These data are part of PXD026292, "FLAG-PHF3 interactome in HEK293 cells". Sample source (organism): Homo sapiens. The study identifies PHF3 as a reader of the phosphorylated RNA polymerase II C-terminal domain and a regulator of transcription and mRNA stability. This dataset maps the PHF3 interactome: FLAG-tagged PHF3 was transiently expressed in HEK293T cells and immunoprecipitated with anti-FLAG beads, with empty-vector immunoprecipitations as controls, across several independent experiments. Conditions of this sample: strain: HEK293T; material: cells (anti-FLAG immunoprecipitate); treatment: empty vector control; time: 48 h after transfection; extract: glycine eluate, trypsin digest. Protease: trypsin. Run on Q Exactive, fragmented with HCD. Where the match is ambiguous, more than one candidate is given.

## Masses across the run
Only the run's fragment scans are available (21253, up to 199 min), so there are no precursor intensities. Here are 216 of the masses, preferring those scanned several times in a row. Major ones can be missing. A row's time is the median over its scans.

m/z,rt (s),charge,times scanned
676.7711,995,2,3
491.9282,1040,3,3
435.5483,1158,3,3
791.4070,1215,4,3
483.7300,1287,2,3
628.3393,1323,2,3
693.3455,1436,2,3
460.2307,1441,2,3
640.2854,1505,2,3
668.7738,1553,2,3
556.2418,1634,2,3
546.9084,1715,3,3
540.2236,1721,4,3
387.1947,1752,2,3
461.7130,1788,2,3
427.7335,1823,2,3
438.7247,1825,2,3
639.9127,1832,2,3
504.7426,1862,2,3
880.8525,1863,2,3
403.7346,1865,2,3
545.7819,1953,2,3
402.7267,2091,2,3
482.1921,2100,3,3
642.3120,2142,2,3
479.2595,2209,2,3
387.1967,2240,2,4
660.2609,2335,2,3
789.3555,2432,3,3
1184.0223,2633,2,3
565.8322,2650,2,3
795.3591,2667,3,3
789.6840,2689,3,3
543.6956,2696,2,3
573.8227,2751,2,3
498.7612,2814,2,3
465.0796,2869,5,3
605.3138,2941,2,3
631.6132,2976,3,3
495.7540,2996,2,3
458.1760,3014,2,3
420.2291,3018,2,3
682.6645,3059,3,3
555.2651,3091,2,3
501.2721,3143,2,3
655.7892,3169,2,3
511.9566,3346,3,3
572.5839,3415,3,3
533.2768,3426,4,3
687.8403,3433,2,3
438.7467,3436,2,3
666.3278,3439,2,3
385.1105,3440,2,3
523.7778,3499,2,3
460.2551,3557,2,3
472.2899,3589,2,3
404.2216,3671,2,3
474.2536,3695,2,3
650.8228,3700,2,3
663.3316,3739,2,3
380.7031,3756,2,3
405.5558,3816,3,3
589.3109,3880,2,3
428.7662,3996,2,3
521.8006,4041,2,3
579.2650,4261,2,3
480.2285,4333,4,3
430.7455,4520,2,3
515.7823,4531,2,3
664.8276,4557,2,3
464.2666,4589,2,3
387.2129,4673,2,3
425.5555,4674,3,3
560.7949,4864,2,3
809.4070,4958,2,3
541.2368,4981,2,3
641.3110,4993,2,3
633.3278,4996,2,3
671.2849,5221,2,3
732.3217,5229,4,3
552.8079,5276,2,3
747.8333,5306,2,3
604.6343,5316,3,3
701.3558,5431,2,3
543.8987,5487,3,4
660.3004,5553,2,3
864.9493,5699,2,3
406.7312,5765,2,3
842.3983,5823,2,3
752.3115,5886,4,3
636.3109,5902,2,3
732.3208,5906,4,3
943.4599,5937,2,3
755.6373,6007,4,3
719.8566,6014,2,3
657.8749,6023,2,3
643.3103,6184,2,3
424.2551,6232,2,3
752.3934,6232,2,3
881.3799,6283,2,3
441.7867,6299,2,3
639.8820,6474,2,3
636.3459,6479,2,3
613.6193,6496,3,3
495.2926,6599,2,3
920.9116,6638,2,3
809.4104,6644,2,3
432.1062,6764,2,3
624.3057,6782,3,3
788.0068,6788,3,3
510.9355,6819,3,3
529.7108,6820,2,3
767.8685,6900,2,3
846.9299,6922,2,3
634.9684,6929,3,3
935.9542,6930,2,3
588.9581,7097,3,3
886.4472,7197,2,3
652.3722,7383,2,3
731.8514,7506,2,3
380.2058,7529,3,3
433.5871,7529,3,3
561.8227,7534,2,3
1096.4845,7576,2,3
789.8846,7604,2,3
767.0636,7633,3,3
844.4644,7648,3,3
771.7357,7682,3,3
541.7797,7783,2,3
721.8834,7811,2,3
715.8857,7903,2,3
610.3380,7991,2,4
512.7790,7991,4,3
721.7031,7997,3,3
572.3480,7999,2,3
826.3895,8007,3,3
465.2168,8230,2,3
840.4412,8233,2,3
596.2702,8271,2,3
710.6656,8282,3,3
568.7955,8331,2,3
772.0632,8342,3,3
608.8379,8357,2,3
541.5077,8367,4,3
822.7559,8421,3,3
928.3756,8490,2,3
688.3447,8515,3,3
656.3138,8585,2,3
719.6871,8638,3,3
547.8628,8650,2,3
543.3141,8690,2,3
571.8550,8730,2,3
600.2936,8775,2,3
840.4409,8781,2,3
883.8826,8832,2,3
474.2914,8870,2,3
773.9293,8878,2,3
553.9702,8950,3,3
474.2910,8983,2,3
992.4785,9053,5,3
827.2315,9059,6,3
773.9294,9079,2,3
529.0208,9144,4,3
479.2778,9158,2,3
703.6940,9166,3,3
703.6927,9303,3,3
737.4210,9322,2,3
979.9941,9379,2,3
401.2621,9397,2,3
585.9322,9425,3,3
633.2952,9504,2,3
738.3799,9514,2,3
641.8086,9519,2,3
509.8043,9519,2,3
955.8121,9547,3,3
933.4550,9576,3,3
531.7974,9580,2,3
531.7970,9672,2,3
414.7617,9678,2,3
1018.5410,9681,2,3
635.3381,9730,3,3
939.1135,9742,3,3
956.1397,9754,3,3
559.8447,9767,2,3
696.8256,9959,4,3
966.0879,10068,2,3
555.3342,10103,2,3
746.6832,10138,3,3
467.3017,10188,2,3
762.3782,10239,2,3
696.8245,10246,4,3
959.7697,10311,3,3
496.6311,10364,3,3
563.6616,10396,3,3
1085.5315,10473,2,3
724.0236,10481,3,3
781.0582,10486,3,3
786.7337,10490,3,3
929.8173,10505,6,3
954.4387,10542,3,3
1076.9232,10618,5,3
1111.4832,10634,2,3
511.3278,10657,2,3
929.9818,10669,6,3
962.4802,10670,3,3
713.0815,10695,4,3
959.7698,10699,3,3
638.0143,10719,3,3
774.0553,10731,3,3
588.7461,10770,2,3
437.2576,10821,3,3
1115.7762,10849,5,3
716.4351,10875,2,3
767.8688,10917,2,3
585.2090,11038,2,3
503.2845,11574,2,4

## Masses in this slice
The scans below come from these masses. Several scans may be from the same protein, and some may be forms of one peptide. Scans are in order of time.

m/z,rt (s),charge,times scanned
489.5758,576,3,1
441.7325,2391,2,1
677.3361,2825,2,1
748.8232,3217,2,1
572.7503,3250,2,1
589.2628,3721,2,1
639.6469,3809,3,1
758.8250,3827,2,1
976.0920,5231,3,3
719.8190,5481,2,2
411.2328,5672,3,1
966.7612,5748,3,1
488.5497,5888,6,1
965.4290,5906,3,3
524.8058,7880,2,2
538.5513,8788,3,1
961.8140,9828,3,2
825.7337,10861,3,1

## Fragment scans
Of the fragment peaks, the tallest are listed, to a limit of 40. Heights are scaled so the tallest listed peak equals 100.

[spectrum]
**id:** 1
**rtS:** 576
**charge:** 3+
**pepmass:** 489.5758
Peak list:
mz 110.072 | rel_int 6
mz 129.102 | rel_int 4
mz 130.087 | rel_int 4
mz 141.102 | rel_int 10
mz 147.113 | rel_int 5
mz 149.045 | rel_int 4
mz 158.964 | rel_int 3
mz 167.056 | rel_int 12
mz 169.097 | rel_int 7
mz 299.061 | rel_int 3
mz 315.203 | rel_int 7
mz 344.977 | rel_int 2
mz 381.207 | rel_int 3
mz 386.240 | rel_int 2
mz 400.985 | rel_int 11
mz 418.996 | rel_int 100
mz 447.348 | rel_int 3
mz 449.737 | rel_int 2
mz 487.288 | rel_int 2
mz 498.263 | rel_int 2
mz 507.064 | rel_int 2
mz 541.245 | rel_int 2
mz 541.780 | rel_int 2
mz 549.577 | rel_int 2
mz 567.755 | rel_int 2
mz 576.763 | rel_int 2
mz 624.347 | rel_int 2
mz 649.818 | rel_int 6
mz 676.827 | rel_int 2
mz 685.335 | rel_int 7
Suggested sequence: PASESPHHHTAPAK [secure]
From: Cystathionine beta-synthase (CBS, P35520)
Ion assignments: a2 = 141.10, y3 = 315.20, y13^2+ = 685.34, b2 = 169.10, imm(H) = 110.07, y12^2+ = 649.82, y1 = 147.11, y1-H2O = 129.10, y1-NH3 = 130.09, y7^2+ = 381.21, y6 = 624.35, y10^2+ = 541.78, b11^2+ = 576.76, b10^2+ = 541.25, y4 = 386.24, y9^2+ = 498.26, b11-H2O^2+ = 567.76, y13-NH3^2+ = 676.83, y5 = 487.29, y8^2+ = 449.74

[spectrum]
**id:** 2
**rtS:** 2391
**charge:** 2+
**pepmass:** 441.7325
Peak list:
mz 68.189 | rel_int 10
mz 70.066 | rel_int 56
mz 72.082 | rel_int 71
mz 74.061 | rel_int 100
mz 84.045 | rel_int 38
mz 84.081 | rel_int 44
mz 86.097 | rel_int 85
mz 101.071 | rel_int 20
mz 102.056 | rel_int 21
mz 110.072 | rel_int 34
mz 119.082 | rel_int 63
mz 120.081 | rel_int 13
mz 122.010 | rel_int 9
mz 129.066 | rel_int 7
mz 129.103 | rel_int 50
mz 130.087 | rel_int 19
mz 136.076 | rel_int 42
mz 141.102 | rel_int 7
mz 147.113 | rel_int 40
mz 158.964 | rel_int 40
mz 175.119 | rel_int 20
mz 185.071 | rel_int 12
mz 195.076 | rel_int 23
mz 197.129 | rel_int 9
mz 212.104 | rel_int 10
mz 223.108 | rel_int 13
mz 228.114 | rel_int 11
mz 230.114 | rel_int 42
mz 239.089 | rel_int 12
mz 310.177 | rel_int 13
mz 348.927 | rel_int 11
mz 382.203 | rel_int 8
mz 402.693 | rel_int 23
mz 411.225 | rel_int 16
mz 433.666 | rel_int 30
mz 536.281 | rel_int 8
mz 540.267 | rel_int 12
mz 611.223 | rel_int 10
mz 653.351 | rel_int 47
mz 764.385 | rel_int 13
Suggested sequence: TQLETYK [secure]
From: Protein Hook homolog 1 (HOOK1, Q9UJC3)
Ion assignments: a1 = 74.06, imm(L/I) = 86.10, y1-H2O = 129.10, y5 = 653.35, imm(K-NH3) = 84.08, imm(Y) = 136.08, b2 = 230.11, y1 = 147.11, imm(E-H2O) = 84.05, imm(E) = 102.06, imm(Q) = 101.07, y1-NH3 = 130.09, y3 = 411.23, y6-NH3 = 764.39, y2 = 310.18, y4 = 540.27, b2-H2O = 212.10, y6-H2O^2+ = 382.20

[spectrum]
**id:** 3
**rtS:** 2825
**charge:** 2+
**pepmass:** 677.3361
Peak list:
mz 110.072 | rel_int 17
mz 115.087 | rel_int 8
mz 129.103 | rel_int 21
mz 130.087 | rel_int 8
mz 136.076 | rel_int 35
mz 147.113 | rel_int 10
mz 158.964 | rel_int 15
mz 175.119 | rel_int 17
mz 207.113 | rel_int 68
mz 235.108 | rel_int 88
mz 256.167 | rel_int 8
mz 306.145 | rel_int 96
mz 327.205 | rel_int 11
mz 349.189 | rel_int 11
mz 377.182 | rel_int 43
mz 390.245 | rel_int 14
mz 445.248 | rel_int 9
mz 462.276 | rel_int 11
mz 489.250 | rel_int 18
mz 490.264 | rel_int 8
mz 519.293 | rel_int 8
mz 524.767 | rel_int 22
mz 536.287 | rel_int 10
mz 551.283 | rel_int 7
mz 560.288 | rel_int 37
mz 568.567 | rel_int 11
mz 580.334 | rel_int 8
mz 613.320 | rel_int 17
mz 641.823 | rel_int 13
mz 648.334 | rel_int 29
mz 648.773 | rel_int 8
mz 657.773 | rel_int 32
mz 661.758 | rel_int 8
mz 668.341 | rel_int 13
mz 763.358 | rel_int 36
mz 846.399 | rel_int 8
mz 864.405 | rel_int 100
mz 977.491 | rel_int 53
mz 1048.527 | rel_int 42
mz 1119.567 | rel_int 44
Suggested sequence: AYAALTDEESRK [secure]
From: Translocation protein SEC63 homolog (SEC63, Q9UGP8)
Ion assignments: y7 = 864.41, b3 = 306.15, b2 = 235.11, a2 = 207.11, y8 = 977.49, y10 = 1119.57, b4 = 377.18, y9 = 1048.53, y10^2+ = 560.29, y6 = 763.36, imm(Y) = 136.08, y5 = 648.33, y9^2+ = 524.77, y1-H2O = 129.10, y8^2+ = 489.25, y3 = 390.25, y11^2+ = 641.82, a4 = 349.19, y1 = 147.11, y4 = 519.29, y1-NH3 = 130.09, y7-H2O = 846.40, internal AAL = 256.17, b5 = 490.26, y10-H2O^2+ = 551.28

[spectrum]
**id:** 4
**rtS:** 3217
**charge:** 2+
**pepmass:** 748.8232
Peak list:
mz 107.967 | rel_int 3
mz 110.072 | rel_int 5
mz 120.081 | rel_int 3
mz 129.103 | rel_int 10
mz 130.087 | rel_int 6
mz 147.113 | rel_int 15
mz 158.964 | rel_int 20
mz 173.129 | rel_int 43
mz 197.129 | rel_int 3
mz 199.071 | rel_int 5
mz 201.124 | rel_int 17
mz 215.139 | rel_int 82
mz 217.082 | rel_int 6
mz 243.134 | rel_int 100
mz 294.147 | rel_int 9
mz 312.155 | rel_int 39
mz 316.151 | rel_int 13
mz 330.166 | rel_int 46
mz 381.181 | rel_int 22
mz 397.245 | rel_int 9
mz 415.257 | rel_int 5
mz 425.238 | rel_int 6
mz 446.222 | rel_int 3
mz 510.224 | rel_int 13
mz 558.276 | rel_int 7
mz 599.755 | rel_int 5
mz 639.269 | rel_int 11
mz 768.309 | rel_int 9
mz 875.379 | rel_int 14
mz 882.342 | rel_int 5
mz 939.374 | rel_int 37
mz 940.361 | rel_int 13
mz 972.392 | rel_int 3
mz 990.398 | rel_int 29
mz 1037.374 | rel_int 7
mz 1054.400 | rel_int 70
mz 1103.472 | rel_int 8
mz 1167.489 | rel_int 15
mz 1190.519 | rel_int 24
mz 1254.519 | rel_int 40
Suggested sequence: LESIDGNEEESM[Oxidation]K [secure]
From: Gem-associated protein 5 (GEMIN5, Q8TEQ6)
Ion assignments: b2 = 243.13, a2 = 215.14, y9 = 1054.40, b3 = 330.17, internal SI-CO = 173.13, y11 = 1254.52, b3-H2O = 312.16, y8 = 939.37, y9-CH4SO = 990.40, y11-CH4SO = 1190.52, y3 = 381.18, internal SI = 201.12, y10 = 1167.49, y1 = 147.11, y8-CH4SO = 875.38, internal SID = 316.15, y4 = 510.22, y5 = 639.27, y1-H2O = 129.10, y6 = 768.31, y2 = 294.15, y9-NH3 = 1037.37, b5 = 558.28, b4-H2O = 425.24, internal ES = 217.08, y1-NH3 = 130.09, y7 = 882.34, internal ES-H2O = 199.07, y4-CH4SO = 446.22

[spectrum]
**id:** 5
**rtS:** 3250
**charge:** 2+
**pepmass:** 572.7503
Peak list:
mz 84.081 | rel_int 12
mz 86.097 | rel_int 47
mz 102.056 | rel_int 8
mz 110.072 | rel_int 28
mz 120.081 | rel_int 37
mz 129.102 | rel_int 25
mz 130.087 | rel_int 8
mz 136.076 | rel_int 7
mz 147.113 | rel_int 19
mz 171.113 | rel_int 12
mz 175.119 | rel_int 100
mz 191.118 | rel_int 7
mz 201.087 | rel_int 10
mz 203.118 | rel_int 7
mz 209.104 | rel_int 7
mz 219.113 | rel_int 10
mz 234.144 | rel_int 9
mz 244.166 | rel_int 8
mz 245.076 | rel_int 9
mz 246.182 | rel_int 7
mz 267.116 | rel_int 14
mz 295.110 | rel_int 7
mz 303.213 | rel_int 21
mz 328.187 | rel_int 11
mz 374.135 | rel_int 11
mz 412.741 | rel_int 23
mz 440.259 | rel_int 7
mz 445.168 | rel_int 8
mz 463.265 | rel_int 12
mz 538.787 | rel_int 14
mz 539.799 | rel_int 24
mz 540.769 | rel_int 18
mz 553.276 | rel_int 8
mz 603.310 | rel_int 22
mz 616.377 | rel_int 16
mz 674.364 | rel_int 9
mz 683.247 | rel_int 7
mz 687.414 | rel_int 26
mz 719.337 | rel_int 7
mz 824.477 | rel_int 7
Suggested sequence: EDFAEVC[Trioxidation]KR [probable]
From: Multiple myeloma tumor-associated protein 2 (MMTAG2, Q9BU76)
Ion assignments: y1 = 175.12, imm(F) = 120.08, y2 = 303.21, imm(K-NH3) = 84.08, b3-H2O = 374.14, b2 = 245.08, a1 = 102.06, b4-H2O = 445.17, y4 = 553.28

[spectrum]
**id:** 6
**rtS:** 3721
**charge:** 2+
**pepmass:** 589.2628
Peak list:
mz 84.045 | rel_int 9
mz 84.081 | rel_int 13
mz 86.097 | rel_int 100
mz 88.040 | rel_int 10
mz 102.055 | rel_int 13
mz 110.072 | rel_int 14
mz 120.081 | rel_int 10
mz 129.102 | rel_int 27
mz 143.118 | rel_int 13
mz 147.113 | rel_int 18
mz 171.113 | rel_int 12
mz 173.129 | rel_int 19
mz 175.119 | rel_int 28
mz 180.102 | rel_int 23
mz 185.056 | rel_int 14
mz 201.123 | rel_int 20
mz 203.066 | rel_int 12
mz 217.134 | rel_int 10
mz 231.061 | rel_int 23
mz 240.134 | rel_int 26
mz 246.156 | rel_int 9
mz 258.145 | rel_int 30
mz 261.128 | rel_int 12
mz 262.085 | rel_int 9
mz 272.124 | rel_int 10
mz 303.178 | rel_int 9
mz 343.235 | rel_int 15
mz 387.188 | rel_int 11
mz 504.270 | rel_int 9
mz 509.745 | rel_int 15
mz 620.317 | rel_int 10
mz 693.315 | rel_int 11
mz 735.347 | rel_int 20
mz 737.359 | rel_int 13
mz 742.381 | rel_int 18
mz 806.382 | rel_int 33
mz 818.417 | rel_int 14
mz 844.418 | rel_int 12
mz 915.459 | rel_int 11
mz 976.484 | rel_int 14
Suggested sequence: DDESNLVEEK [probable]
From: Kinesin light chain 1 (KLC1, Q07866)
Ion assignments: imm(L/I) = 86.10, y2-H2O = 258.15, y1-H2O = 129.10, b2 = 231.06, y1 = 147.11, y7 = 818.42, imm(K-NH3) = 84.08, imm(E) = 102.06, a2 = 203.07, y3-H2O = 387.19, a1 = 88.04, y4 = 504.27, imm(E-H2O) = 84.05
Likely co-fragmented peptide: LSGLADQM[Oxidation]VAR (2+), giving y1 = 175.12, b2 = 201.12, y2 = 246.16, y5 = 620.32, y6 = 735.35, y7 = 806.38, y9 = 976.48

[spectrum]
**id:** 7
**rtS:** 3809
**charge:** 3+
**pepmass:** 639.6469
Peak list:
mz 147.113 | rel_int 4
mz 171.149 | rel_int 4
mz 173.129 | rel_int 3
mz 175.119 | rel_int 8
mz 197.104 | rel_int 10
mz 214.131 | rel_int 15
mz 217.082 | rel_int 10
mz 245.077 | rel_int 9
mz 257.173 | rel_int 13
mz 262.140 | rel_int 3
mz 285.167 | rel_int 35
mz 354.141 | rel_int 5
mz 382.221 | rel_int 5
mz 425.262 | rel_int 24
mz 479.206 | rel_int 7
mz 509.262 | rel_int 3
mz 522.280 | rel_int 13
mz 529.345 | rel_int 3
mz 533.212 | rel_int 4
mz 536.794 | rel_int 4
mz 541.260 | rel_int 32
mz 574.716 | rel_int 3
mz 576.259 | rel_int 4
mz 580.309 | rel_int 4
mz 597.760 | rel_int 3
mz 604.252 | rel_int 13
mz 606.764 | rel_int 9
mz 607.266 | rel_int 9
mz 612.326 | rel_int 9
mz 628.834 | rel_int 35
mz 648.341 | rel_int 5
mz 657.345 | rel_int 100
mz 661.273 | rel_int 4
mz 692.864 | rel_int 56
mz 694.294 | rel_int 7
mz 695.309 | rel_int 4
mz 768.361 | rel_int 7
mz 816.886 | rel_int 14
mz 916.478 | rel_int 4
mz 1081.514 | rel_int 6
Suggested sequence: GRAPC[Trioxidation]AGPSREEELAAVR [probable]
From: Multiple myeloma tumor-associated protein 2 (MMTAG2, Q9BU76)
Ion assignments: y12^2+ = 657.35, y13^2+ = 692.86, b3 = 285.17, y11^2+ = 628.83, b2 = 214.13, y15^2+ = 816.89, a3 = 257.17, b6 = 604.25, b2-NH3 = 197.10, y1 = 175.12, y14^2+ = 768.36, y12-H2O^2+ = 648.34, b4 = 382.22, a6 = 576.26, y8 = 916.48, y10^2+ = 580.31, y9^2+ = 536.79, b7 = 661.27, b5 = 533.21, y5 = 529.35

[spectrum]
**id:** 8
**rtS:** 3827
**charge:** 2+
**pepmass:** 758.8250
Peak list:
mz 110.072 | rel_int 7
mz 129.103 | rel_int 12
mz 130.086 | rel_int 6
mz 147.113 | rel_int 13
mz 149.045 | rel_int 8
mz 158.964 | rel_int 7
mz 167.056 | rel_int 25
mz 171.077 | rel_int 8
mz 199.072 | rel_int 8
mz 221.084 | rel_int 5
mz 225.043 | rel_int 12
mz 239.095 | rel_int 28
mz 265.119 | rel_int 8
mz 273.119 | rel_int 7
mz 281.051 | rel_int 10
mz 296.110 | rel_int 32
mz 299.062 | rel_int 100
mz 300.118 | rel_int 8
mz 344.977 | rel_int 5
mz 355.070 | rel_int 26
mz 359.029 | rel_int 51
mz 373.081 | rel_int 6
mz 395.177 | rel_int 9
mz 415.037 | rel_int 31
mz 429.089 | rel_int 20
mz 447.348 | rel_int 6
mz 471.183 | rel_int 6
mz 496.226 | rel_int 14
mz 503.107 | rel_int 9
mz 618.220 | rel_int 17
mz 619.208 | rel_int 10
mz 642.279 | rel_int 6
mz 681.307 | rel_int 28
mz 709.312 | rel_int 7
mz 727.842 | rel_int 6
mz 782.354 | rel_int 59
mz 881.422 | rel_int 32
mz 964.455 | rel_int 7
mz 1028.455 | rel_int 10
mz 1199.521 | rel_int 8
Suggested sequence: ESTGNM[Oxidation]VTGQTVC[Methylthio]K [secure]
From: Condensin complex subunit 1 (NCAPD2, Q15021)
Ion assignments: y7 = 782.35, y8 = 881.42, y2 = 296.11, y6 = 681.31, b6-H2O = 618.22, y4 = 496.23, y1 = 147.11, y1-H2O = 129.10, y9 = 1028.46, b6-NH3 = 619.21, y3 = 395.18, b3-H2O = 300.12, b2-H2O = 199.07, y11 = 1199.52, internal TGN = 273.12, y9-CH4SO = 964.46, y12-NH3^2+ = 642.28, y1-NH3 = 130.09, b5-H2O = 471.18

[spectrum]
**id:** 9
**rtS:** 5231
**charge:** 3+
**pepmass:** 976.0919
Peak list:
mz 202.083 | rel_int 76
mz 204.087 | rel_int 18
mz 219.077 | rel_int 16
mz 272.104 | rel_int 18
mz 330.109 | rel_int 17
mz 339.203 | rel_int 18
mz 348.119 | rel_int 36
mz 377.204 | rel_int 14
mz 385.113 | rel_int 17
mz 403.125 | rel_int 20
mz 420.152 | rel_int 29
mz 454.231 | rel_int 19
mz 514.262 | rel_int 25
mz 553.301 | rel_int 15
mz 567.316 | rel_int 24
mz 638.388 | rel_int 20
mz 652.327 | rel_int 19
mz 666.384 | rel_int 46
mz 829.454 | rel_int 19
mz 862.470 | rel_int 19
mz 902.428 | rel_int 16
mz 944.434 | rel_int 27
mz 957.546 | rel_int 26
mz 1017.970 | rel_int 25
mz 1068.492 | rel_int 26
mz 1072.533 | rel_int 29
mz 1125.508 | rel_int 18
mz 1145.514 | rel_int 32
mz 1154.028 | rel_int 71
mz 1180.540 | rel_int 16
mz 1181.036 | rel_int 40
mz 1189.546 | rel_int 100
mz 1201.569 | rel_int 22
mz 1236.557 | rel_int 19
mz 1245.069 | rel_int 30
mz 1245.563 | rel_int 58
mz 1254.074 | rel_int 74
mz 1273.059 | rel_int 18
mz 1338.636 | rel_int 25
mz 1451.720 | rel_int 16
Suggested sequence: SNW[Dioxidation]EAGNTFTC[Methylthio]SVLHEGLHNHHTEK [probable]
Ion assignments: y21^2+ = 1189.55, b2 = 202.08, y22^2+ = 1254.07, y20^2+ = 1154.03, y22-NH3^2+ = 1245.56, y21-NH3^2+ = 1181.04, internal W[Dioxidation]E = 348.12, y20-NH3^2+ = 1145.51, y22-H2O^2+ = 1245.07, y9 = 1072.53, b3 = 420.15, y16^2+ = 944.43, y18^2+ = 1068.49, y17^2+ = 1017.97, y4 = 514.26, y11 = 1338.64, y10 = 1201.57, b3-NH3 = 403.13, y19^2+ = 1125.51, internal W[Dioxidation]E-H2O = 330.11, y12 = 1451.72, y7 = 902.43, y21-H2O^2+ = 1180.54, y3 = 377.20

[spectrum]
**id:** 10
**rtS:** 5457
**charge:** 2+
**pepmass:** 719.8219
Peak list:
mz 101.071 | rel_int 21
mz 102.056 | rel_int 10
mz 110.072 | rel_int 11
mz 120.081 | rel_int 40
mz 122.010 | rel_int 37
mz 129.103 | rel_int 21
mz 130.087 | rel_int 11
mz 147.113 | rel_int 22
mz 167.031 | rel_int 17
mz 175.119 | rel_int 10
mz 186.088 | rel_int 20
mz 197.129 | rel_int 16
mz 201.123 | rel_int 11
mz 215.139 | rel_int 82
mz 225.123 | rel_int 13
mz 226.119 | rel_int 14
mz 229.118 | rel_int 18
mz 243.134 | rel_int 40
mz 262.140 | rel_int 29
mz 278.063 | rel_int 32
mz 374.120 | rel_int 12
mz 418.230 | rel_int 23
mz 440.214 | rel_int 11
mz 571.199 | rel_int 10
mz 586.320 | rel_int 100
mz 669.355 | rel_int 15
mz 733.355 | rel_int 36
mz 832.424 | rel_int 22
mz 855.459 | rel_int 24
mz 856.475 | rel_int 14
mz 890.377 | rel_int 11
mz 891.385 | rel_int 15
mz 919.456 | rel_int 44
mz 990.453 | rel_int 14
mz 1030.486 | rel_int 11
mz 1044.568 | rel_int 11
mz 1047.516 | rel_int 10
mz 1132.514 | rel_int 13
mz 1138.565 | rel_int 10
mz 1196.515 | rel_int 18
Suggested sequence: ELC[Methylthio]QSVM[Oxidation]PAGVDK [secure]
From: Nuclear pore complex protein Nup205 (NUP205, Q92621)
Ion assignments: y6 = 586.32, a2 = 215.14, y9 = 919.46, b2 = 243.13, y7 = 733.36, internal C[Methylthio]Q = 278.06, y2 = 262.14, y9-CH4SO = 855.46, y4 = 418.23, y1 = 147.11, y8 = 832.42, imm(Q) = 101.07, y1-H2O = 129.10, y11 = 1196.52, y7-CH4SO = 669.36, internal PAG = 226.12, b2-H2O = 225.12, y11-CH4SO = 1132.51, b3-H2O = 374.12, y1-NH3 = 130.09, y10-NH3 = 1030.49, internal PAGVD = 440.21, y10 = 1047.52, a1 = 102.06

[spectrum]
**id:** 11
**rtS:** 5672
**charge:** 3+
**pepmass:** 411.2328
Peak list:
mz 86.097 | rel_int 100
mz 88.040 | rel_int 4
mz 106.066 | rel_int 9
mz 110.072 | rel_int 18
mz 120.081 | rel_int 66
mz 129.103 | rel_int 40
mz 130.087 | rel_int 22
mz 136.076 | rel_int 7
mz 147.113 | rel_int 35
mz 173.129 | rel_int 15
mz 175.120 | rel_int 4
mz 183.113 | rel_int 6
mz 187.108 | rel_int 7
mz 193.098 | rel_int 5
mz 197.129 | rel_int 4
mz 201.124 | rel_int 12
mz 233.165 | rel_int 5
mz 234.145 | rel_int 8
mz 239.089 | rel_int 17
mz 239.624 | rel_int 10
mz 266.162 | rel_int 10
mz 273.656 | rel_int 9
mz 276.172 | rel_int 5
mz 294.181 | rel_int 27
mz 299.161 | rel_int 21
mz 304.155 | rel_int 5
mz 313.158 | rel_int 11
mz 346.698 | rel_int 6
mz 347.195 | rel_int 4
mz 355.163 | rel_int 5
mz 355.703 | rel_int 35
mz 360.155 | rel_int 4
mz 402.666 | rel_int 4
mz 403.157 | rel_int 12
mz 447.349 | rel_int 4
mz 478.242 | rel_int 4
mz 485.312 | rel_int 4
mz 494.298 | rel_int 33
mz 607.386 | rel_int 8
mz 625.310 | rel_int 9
Suggested sequence: HKPDFISLFK [secure]
From: Nuclear pore complex protein Nup205 (NUP205, Q92621)
Ion assignments: imm(L/I) = 86.10, imm(F) = 120.08, y1-H2O = 129.10, y1 = 147.11, y4 = 494.30, y2 = 294.18, y1-NH3 = 130.09, imm(H) = 110.07, internal IS-CO = 173.13, internal IS = 201.12, b5^2+ = 313.16, b4^2+ = 239.62, b2 = 266.16, b5 = 625.31, y5 = 607.39, internal IS-H2O = 183.11, b5-H2O^2+ = 304.16, y2-H2O = 276.17, b4 = 478.24, imm(D) = 88.04, internal PDF = 360.16

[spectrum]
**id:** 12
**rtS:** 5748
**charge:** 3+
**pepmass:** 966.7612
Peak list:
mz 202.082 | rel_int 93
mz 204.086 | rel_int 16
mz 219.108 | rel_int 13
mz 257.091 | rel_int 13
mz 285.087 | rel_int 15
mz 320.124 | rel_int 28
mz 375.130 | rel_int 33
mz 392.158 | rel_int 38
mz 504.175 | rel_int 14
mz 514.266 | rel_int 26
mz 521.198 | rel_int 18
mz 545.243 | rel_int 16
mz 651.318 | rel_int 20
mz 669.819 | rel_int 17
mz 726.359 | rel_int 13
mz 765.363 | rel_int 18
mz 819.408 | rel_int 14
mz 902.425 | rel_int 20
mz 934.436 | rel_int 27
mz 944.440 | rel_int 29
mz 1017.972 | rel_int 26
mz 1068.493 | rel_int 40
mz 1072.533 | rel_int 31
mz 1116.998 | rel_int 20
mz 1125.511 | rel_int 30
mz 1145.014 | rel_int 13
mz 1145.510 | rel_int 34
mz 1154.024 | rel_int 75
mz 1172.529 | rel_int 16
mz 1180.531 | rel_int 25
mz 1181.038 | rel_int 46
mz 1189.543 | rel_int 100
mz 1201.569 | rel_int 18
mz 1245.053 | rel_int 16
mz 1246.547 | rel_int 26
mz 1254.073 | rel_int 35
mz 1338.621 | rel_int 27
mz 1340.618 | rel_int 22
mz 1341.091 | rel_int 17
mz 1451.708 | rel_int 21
Relative to scan 9, the neutral mass is about 27.99 Da lighter. Recurring here: scan 9's y12, y16^2+, y17^2+, y18^2+, y19^2+, y20^2+, y21^2+ and y22^2+. Moved by the same mass: scan 9's b3 to 392.16.
Suggested sequence: SNW[Trp->Kynurenin]EAGNTFTC[Methylthio]SVLHEGLHNHHTEK [probable]
Ion assignments: y21^2+ = 1189.54, b2 = 202.08, y20^2+ = 1154.02, y21-NH3^2+ = 1181.04, y18^2+ = 1068.49, b3 = 392.16, y22^2+ = 1254.07, y20-NH3^2+ = 1145.51, b3-NH3 = 375.13, y9 = 1072.53, y19^2+ = 1125.51, y16^2+ = 944.44, internal W[Trp->Kynurenin]E = 320.12, y11 = 1338.62, y4 = 514.27, y17^2+ = 1017.97, y21-H2O^2+ = 1180.53, y12 = 1451.71, y7 = 902.43, y5 = 651.32, y19-NH3^2+ = 1117.00, y10 = 1201.57, b4 = 521.20, y6 = 765.36, y11^2+ = 669.82, y22-H2O^2+ = 1245.05, b4-NH3 = 504.18, y14^2+ = 819.41, y12^2+ = 726.36, y20-H2O^2+ = 1145.01

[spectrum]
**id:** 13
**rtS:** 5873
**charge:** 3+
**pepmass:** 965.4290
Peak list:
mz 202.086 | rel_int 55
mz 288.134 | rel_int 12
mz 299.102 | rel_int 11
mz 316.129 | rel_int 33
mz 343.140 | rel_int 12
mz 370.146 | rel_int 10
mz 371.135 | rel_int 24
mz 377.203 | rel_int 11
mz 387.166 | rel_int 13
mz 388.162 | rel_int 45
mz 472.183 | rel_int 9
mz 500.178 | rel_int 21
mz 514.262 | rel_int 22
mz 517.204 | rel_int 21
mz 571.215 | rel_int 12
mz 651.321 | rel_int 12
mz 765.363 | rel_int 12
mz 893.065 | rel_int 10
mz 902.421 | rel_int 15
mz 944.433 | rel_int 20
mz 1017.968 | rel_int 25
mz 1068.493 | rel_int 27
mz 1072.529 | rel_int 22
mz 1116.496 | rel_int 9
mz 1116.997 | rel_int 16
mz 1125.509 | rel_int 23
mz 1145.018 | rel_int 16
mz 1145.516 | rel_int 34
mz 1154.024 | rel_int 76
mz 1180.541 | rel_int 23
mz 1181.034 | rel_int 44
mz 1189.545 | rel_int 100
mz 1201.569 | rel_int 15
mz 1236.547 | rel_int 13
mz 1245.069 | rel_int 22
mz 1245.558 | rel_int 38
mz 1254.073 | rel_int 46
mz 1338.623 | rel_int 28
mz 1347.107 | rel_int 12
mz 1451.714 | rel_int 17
Relative to scan 12, the neutral mass is about 4.00 Da lighter. Shared peaks include scan 12's y12, y16^2+, y17^2+, y18^2+, y19^2+, y20^2+, y21^2+ and y22^2+. Moved by the same mass: scan 12's b3 to 388.16, b4 to 517.20.
Suggested sequence: SNWEAGNTFTC[Methylthio]SVLHEGLHNHHTEK [secure]
Ion assignments: y21^2+ = 1189.55, y20^2+ = 1154.02, y22^2+ = 1254.07, b3 = 388.16, y21-NH3^2+ = 1181.03, y22-NH3^2+ = 1245.56, y20-NH3^2+ = 1145.52, internal WE = 316.13, y11 = 1338.62, y18^2+ = 1068.49, y17^2+ = 1017.97, b3-NH3 = 371.14, y21-H2O^2+ = 1180.54, y19^2+ = 1125.51, y22-H2O^2+ = 1245.07, y9 = 1072.53, y4 = 514.26, b4 = 517.20, b4-NH3 = 500.18, y16^2+ = 944.43, y12 = 1451.71, y19-NH3^2+ = 1117.00, y20-H2O^2+ = 1145.02, y10 = 1201.57, y7 = 902.42, internal WEA = 387.17, y6 = 765.36, y5 = 651.32, internal WE-CO = 288.13, b5-NH3 = 571.22, y23^2+ = 1347.11, y3 = 377.20

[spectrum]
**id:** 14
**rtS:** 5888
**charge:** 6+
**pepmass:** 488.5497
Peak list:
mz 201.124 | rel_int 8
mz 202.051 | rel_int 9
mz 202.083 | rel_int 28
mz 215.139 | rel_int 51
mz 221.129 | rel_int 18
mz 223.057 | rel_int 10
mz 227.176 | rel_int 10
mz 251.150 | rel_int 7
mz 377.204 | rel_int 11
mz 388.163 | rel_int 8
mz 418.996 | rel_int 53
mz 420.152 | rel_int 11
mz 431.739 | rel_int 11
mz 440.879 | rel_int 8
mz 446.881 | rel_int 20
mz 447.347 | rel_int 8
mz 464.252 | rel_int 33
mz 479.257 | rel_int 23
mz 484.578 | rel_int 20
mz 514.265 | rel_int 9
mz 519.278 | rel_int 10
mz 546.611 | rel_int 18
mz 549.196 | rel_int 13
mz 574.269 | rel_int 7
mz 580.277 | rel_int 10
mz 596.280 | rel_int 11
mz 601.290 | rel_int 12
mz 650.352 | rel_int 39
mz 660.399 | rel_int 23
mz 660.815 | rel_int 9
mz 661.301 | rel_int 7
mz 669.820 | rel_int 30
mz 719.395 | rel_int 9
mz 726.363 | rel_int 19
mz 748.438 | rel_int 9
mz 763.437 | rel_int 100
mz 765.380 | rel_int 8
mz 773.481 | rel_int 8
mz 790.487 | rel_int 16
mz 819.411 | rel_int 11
Suggested sequence: SNW[Dioxidation]EAGNTFTC[Methylthio]SVLHEGLHNHHTEK [uncertain]
Ion assignments: y11^2+ = 669.82, b2 = 202.08, y11^3+ = 446.88, y12^3+ = 484.58, y12^2+ = 726.36, y14^3+ = 546.61, b4 = 549.20, y10^2+ = 601.29, y14^2+ = 819.41, y15^3+ = 596.28, y3 = 377.20, b3 = 420.15, y11-H2O^2+ = 660.82, y4 = 514.27, y11-NH3^2+ = 661.30

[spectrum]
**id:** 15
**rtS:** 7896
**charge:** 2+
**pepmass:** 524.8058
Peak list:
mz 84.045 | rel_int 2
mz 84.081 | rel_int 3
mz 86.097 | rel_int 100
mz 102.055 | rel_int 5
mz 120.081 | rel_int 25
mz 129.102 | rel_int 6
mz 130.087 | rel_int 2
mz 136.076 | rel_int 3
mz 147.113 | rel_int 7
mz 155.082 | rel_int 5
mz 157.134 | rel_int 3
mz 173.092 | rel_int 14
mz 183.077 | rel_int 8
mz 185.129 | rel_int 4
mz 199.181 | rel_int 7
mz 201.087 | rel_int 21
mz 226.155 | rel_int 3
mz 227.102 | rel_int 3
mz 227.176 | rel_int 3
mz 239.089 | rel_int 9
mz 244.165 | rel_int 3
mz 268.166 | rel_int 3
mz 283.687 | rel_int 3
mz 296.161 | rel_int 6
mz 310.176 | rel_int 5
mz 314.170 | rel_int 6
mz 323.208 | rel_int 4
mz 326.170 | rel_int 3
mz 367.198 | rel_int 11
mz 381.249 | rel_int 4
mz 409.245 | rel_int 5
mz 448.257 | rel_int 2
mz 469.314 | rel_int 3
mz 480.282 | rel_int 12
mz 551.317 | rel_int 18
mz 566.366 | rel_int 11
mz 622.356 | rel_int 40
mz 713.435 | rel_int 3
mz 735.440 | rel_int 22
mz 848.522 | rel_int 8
Suggested sequence: EALLAALGYK [secure]
From: Multiple myeloma tumor-associated protein 2 (MMTAG2, Q9BU76)
Ion assignments: imm(L/I) = 86.10, y6 = 622.36, y7 = 735.44, b2 = 201.09, y5 = 551.32, a2 = 173.09, y4 = 480.28, y3 = 367.20, b2-H2O = 183.08, y8 = 848.52, internal LL-CO = 199.18, y1 = 147.11, b3-H2O = 296.16, b3 = 314.17, y1-H2O = 129.10, b4-H2O = 409.25, y2 = 310.18, a1 = 102.06, internal AL = 185.13, internal AL-CO = 157.13, imm(K-NH3) = 84.08, imm(Y) = 136.08, internal LL = 227.18, y1-NH3 = 130.09, imm(E-H2O) = 84.05

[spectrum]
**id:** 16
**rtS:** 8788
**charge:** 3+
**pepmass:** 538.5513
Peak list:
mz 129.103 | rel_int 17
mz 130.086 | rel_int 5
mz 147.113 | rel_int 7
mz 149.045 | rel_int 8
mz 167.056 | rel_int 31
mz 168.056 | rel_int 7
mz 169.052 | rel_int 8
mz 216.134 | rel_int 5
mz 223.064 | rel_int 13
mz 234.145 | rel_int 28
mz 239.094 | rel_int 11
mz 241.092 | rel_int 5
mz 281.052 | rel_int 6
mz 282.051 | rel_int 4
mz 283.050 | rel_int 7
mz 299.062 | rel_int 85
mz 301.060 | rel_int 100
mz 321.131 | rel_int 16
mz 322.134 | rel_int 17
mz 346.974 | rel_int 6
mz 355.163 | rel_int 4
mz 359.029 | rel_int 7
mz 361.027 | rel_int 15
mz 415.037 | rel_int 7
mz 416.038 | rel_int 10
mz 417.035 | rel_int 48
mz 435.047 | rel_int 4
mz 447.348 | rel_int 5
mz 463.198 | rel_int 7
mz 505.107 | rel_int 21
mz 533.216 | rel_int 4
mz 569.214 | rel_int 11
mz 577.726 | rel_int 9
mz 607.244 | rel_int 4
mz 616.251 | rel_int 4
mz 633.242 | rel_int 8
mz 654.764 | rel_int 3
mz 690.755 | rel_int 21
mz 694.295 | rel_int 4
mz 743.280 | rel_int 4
Suggested sequence: none found

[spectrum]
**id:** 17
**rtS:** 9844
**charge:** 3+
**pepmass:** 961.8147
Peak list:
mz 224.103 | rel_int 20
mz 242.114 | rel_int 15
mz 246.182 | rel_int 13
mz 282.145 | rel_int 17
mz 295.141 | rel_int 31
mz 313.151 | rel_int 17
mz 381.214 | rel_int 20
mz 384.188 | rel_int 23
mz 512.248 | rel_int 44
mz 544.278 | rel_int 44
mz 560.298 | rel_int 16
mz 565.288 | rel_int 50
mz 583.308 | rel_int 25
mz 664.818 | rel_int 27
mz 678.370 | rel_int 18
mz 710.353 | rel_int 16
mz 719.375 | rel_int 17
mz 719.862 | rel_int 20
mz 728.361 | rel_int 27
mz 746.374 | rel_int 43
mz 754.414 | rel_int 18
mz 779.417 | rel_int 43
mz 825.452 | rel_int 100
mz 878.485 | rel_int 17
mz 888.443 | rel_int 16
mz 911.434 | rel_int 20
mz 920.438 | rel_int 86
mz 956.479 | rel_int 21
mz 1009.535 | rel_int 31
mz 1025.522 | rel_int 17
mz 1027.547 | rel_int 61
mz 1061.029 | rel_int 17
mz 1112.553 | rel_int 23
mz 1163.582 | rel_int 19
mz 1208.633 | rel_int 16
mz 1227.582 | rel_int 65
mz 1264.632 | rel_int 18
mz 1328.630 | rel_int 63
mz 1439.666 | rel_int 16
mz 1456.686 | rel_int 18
Suggested sequence: no confident match

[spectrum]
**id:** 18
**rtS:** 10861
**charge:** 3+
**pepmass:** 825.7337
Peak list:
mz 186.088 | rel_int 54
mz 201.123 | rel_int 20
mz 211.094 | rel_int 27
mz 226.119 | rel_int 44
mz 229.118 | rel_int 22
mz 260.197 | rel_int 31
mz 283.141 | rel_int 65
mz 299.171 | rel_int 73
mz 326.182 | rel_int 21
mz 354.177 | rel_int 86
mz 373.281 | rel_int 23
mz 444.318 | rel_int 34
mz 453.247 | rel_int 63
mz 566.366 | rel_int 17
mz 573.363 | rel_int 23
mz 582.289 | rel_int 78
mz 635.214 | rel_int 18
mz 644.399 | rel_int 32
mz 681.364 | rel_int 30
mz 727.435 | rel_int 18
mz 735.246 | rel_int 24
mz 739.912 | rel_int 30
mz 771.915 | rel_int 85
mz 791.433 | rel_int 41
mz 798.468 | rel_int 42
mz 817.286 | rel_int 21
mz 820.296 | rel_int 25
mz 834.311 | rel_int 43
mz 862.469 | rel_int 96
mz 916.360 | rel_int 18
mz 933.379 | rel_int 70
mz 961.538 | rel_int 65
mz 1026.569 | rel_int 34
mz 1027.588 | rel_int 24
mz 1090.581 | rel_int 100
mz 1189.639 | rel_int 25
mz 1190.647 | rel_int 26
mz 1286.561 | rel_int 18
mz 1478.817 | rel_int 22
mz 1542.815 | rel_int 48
Suggested sequence: NAIDDGC[Methylthio]VVPGAGAVEVAM[Oxidation]AEALIK [secure]
From: T-complex protein 1 subunit zeta (CCT6A, P40227)
Ion assignments: y10 = 1090.58, y8 = 862.47, internal PGAGA = 354.18, y16^2+ = 771.92, b3 = 299.17, b9 = 933.38, internal PGAG = 283.14, y9 = 961.54, internal PGAGAV = 453.25, b2 = 186.09, y16 = 1542.82, internal PGA = 226.12, b8 = 834.31, y8-CH4SO = 798.47, y7 = 791.43, y4 = 444.32, y6 = 644.40, y2 = 260.20, y16-CH4SO^2+ = 739.91, y11 13C = 1190.65, y11 = 1189.64, b7 = 735.25, y3 = 373.28, y5 = 573.36, y16-CH4SO = 1478.82, internal ID = 229.12, b8-NH3 = 817.29, internal ID-CO = 201.12, y7-CH4SO = 727.44, b9-NH3 = 916.36, b14 = 1286.56

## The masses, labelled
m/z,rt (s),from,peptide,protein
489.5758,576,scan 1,PASESPHHHTAPAK,CBS
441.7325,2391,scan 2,TQLETYK,HOOK1
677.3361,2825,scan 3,AYAALTDEESRK,SEC63
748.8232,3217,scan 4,LESIDGNEEESM[Oxidation]K,GEMIN5
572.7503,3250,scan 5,EDFAEVC[Trioxidation]KR,MMTAG2
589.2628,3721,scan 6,DDESNLVEEK,KLC1
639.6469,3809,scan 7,GRAPC[Trioxidation]AGPSREEELAAVR,MMTAG2
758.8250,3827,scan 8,ESTGNM[Oxidation]VTGQTVC[Methylthio]K,NCAPD2
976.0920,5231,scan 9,SNW[Dioxidation]EAGNTFTC[Methylthio]SVLHEGLHNHHTEK,-
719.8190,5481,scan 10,ELC[Methylthio]QSVM[Oxidation]PAGVDK,NUP205
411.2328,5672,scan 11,HKPDFISLFK,NUP205
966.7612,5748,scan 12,SNW[Trp->Kynurenin]EAGNTFTC[Methylthio]SVLHEGLHNHHTEK,-
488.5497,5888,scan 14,SNW[Dioxidation]EAGNTFTC[Methylthio]SVLHEGLHNHHTEK (only a guess),-
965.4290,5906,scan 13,SNWEAGNTFTC[Methylthio]SVLHEGLHNHHTEK,-
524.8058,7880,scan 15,EALLAALGYK,MMTAG2
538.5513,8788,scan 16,unlabelled,-
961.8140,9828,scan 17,unlabelled,-
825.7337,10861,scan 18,NAIDDGC[Methylthio]VVPGAGAVEVAM[Oxidation]AEALIK,CCT6A

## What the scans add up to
- Scans 5, 7 and 15: 3 peptides of Multiple myeloma tumor-associated protein 2 (MMTAG2, Q9BU76). These scans cover residues 54-71, 76-85 and 97-105 of its 263 residues.
- Scans 10 and 11: 2 peptides of Nuclear pore complex protein Nup205 (NUP205, Q92621). These scans cover residues 46-55 and 1853-1865 of its 2012 residues.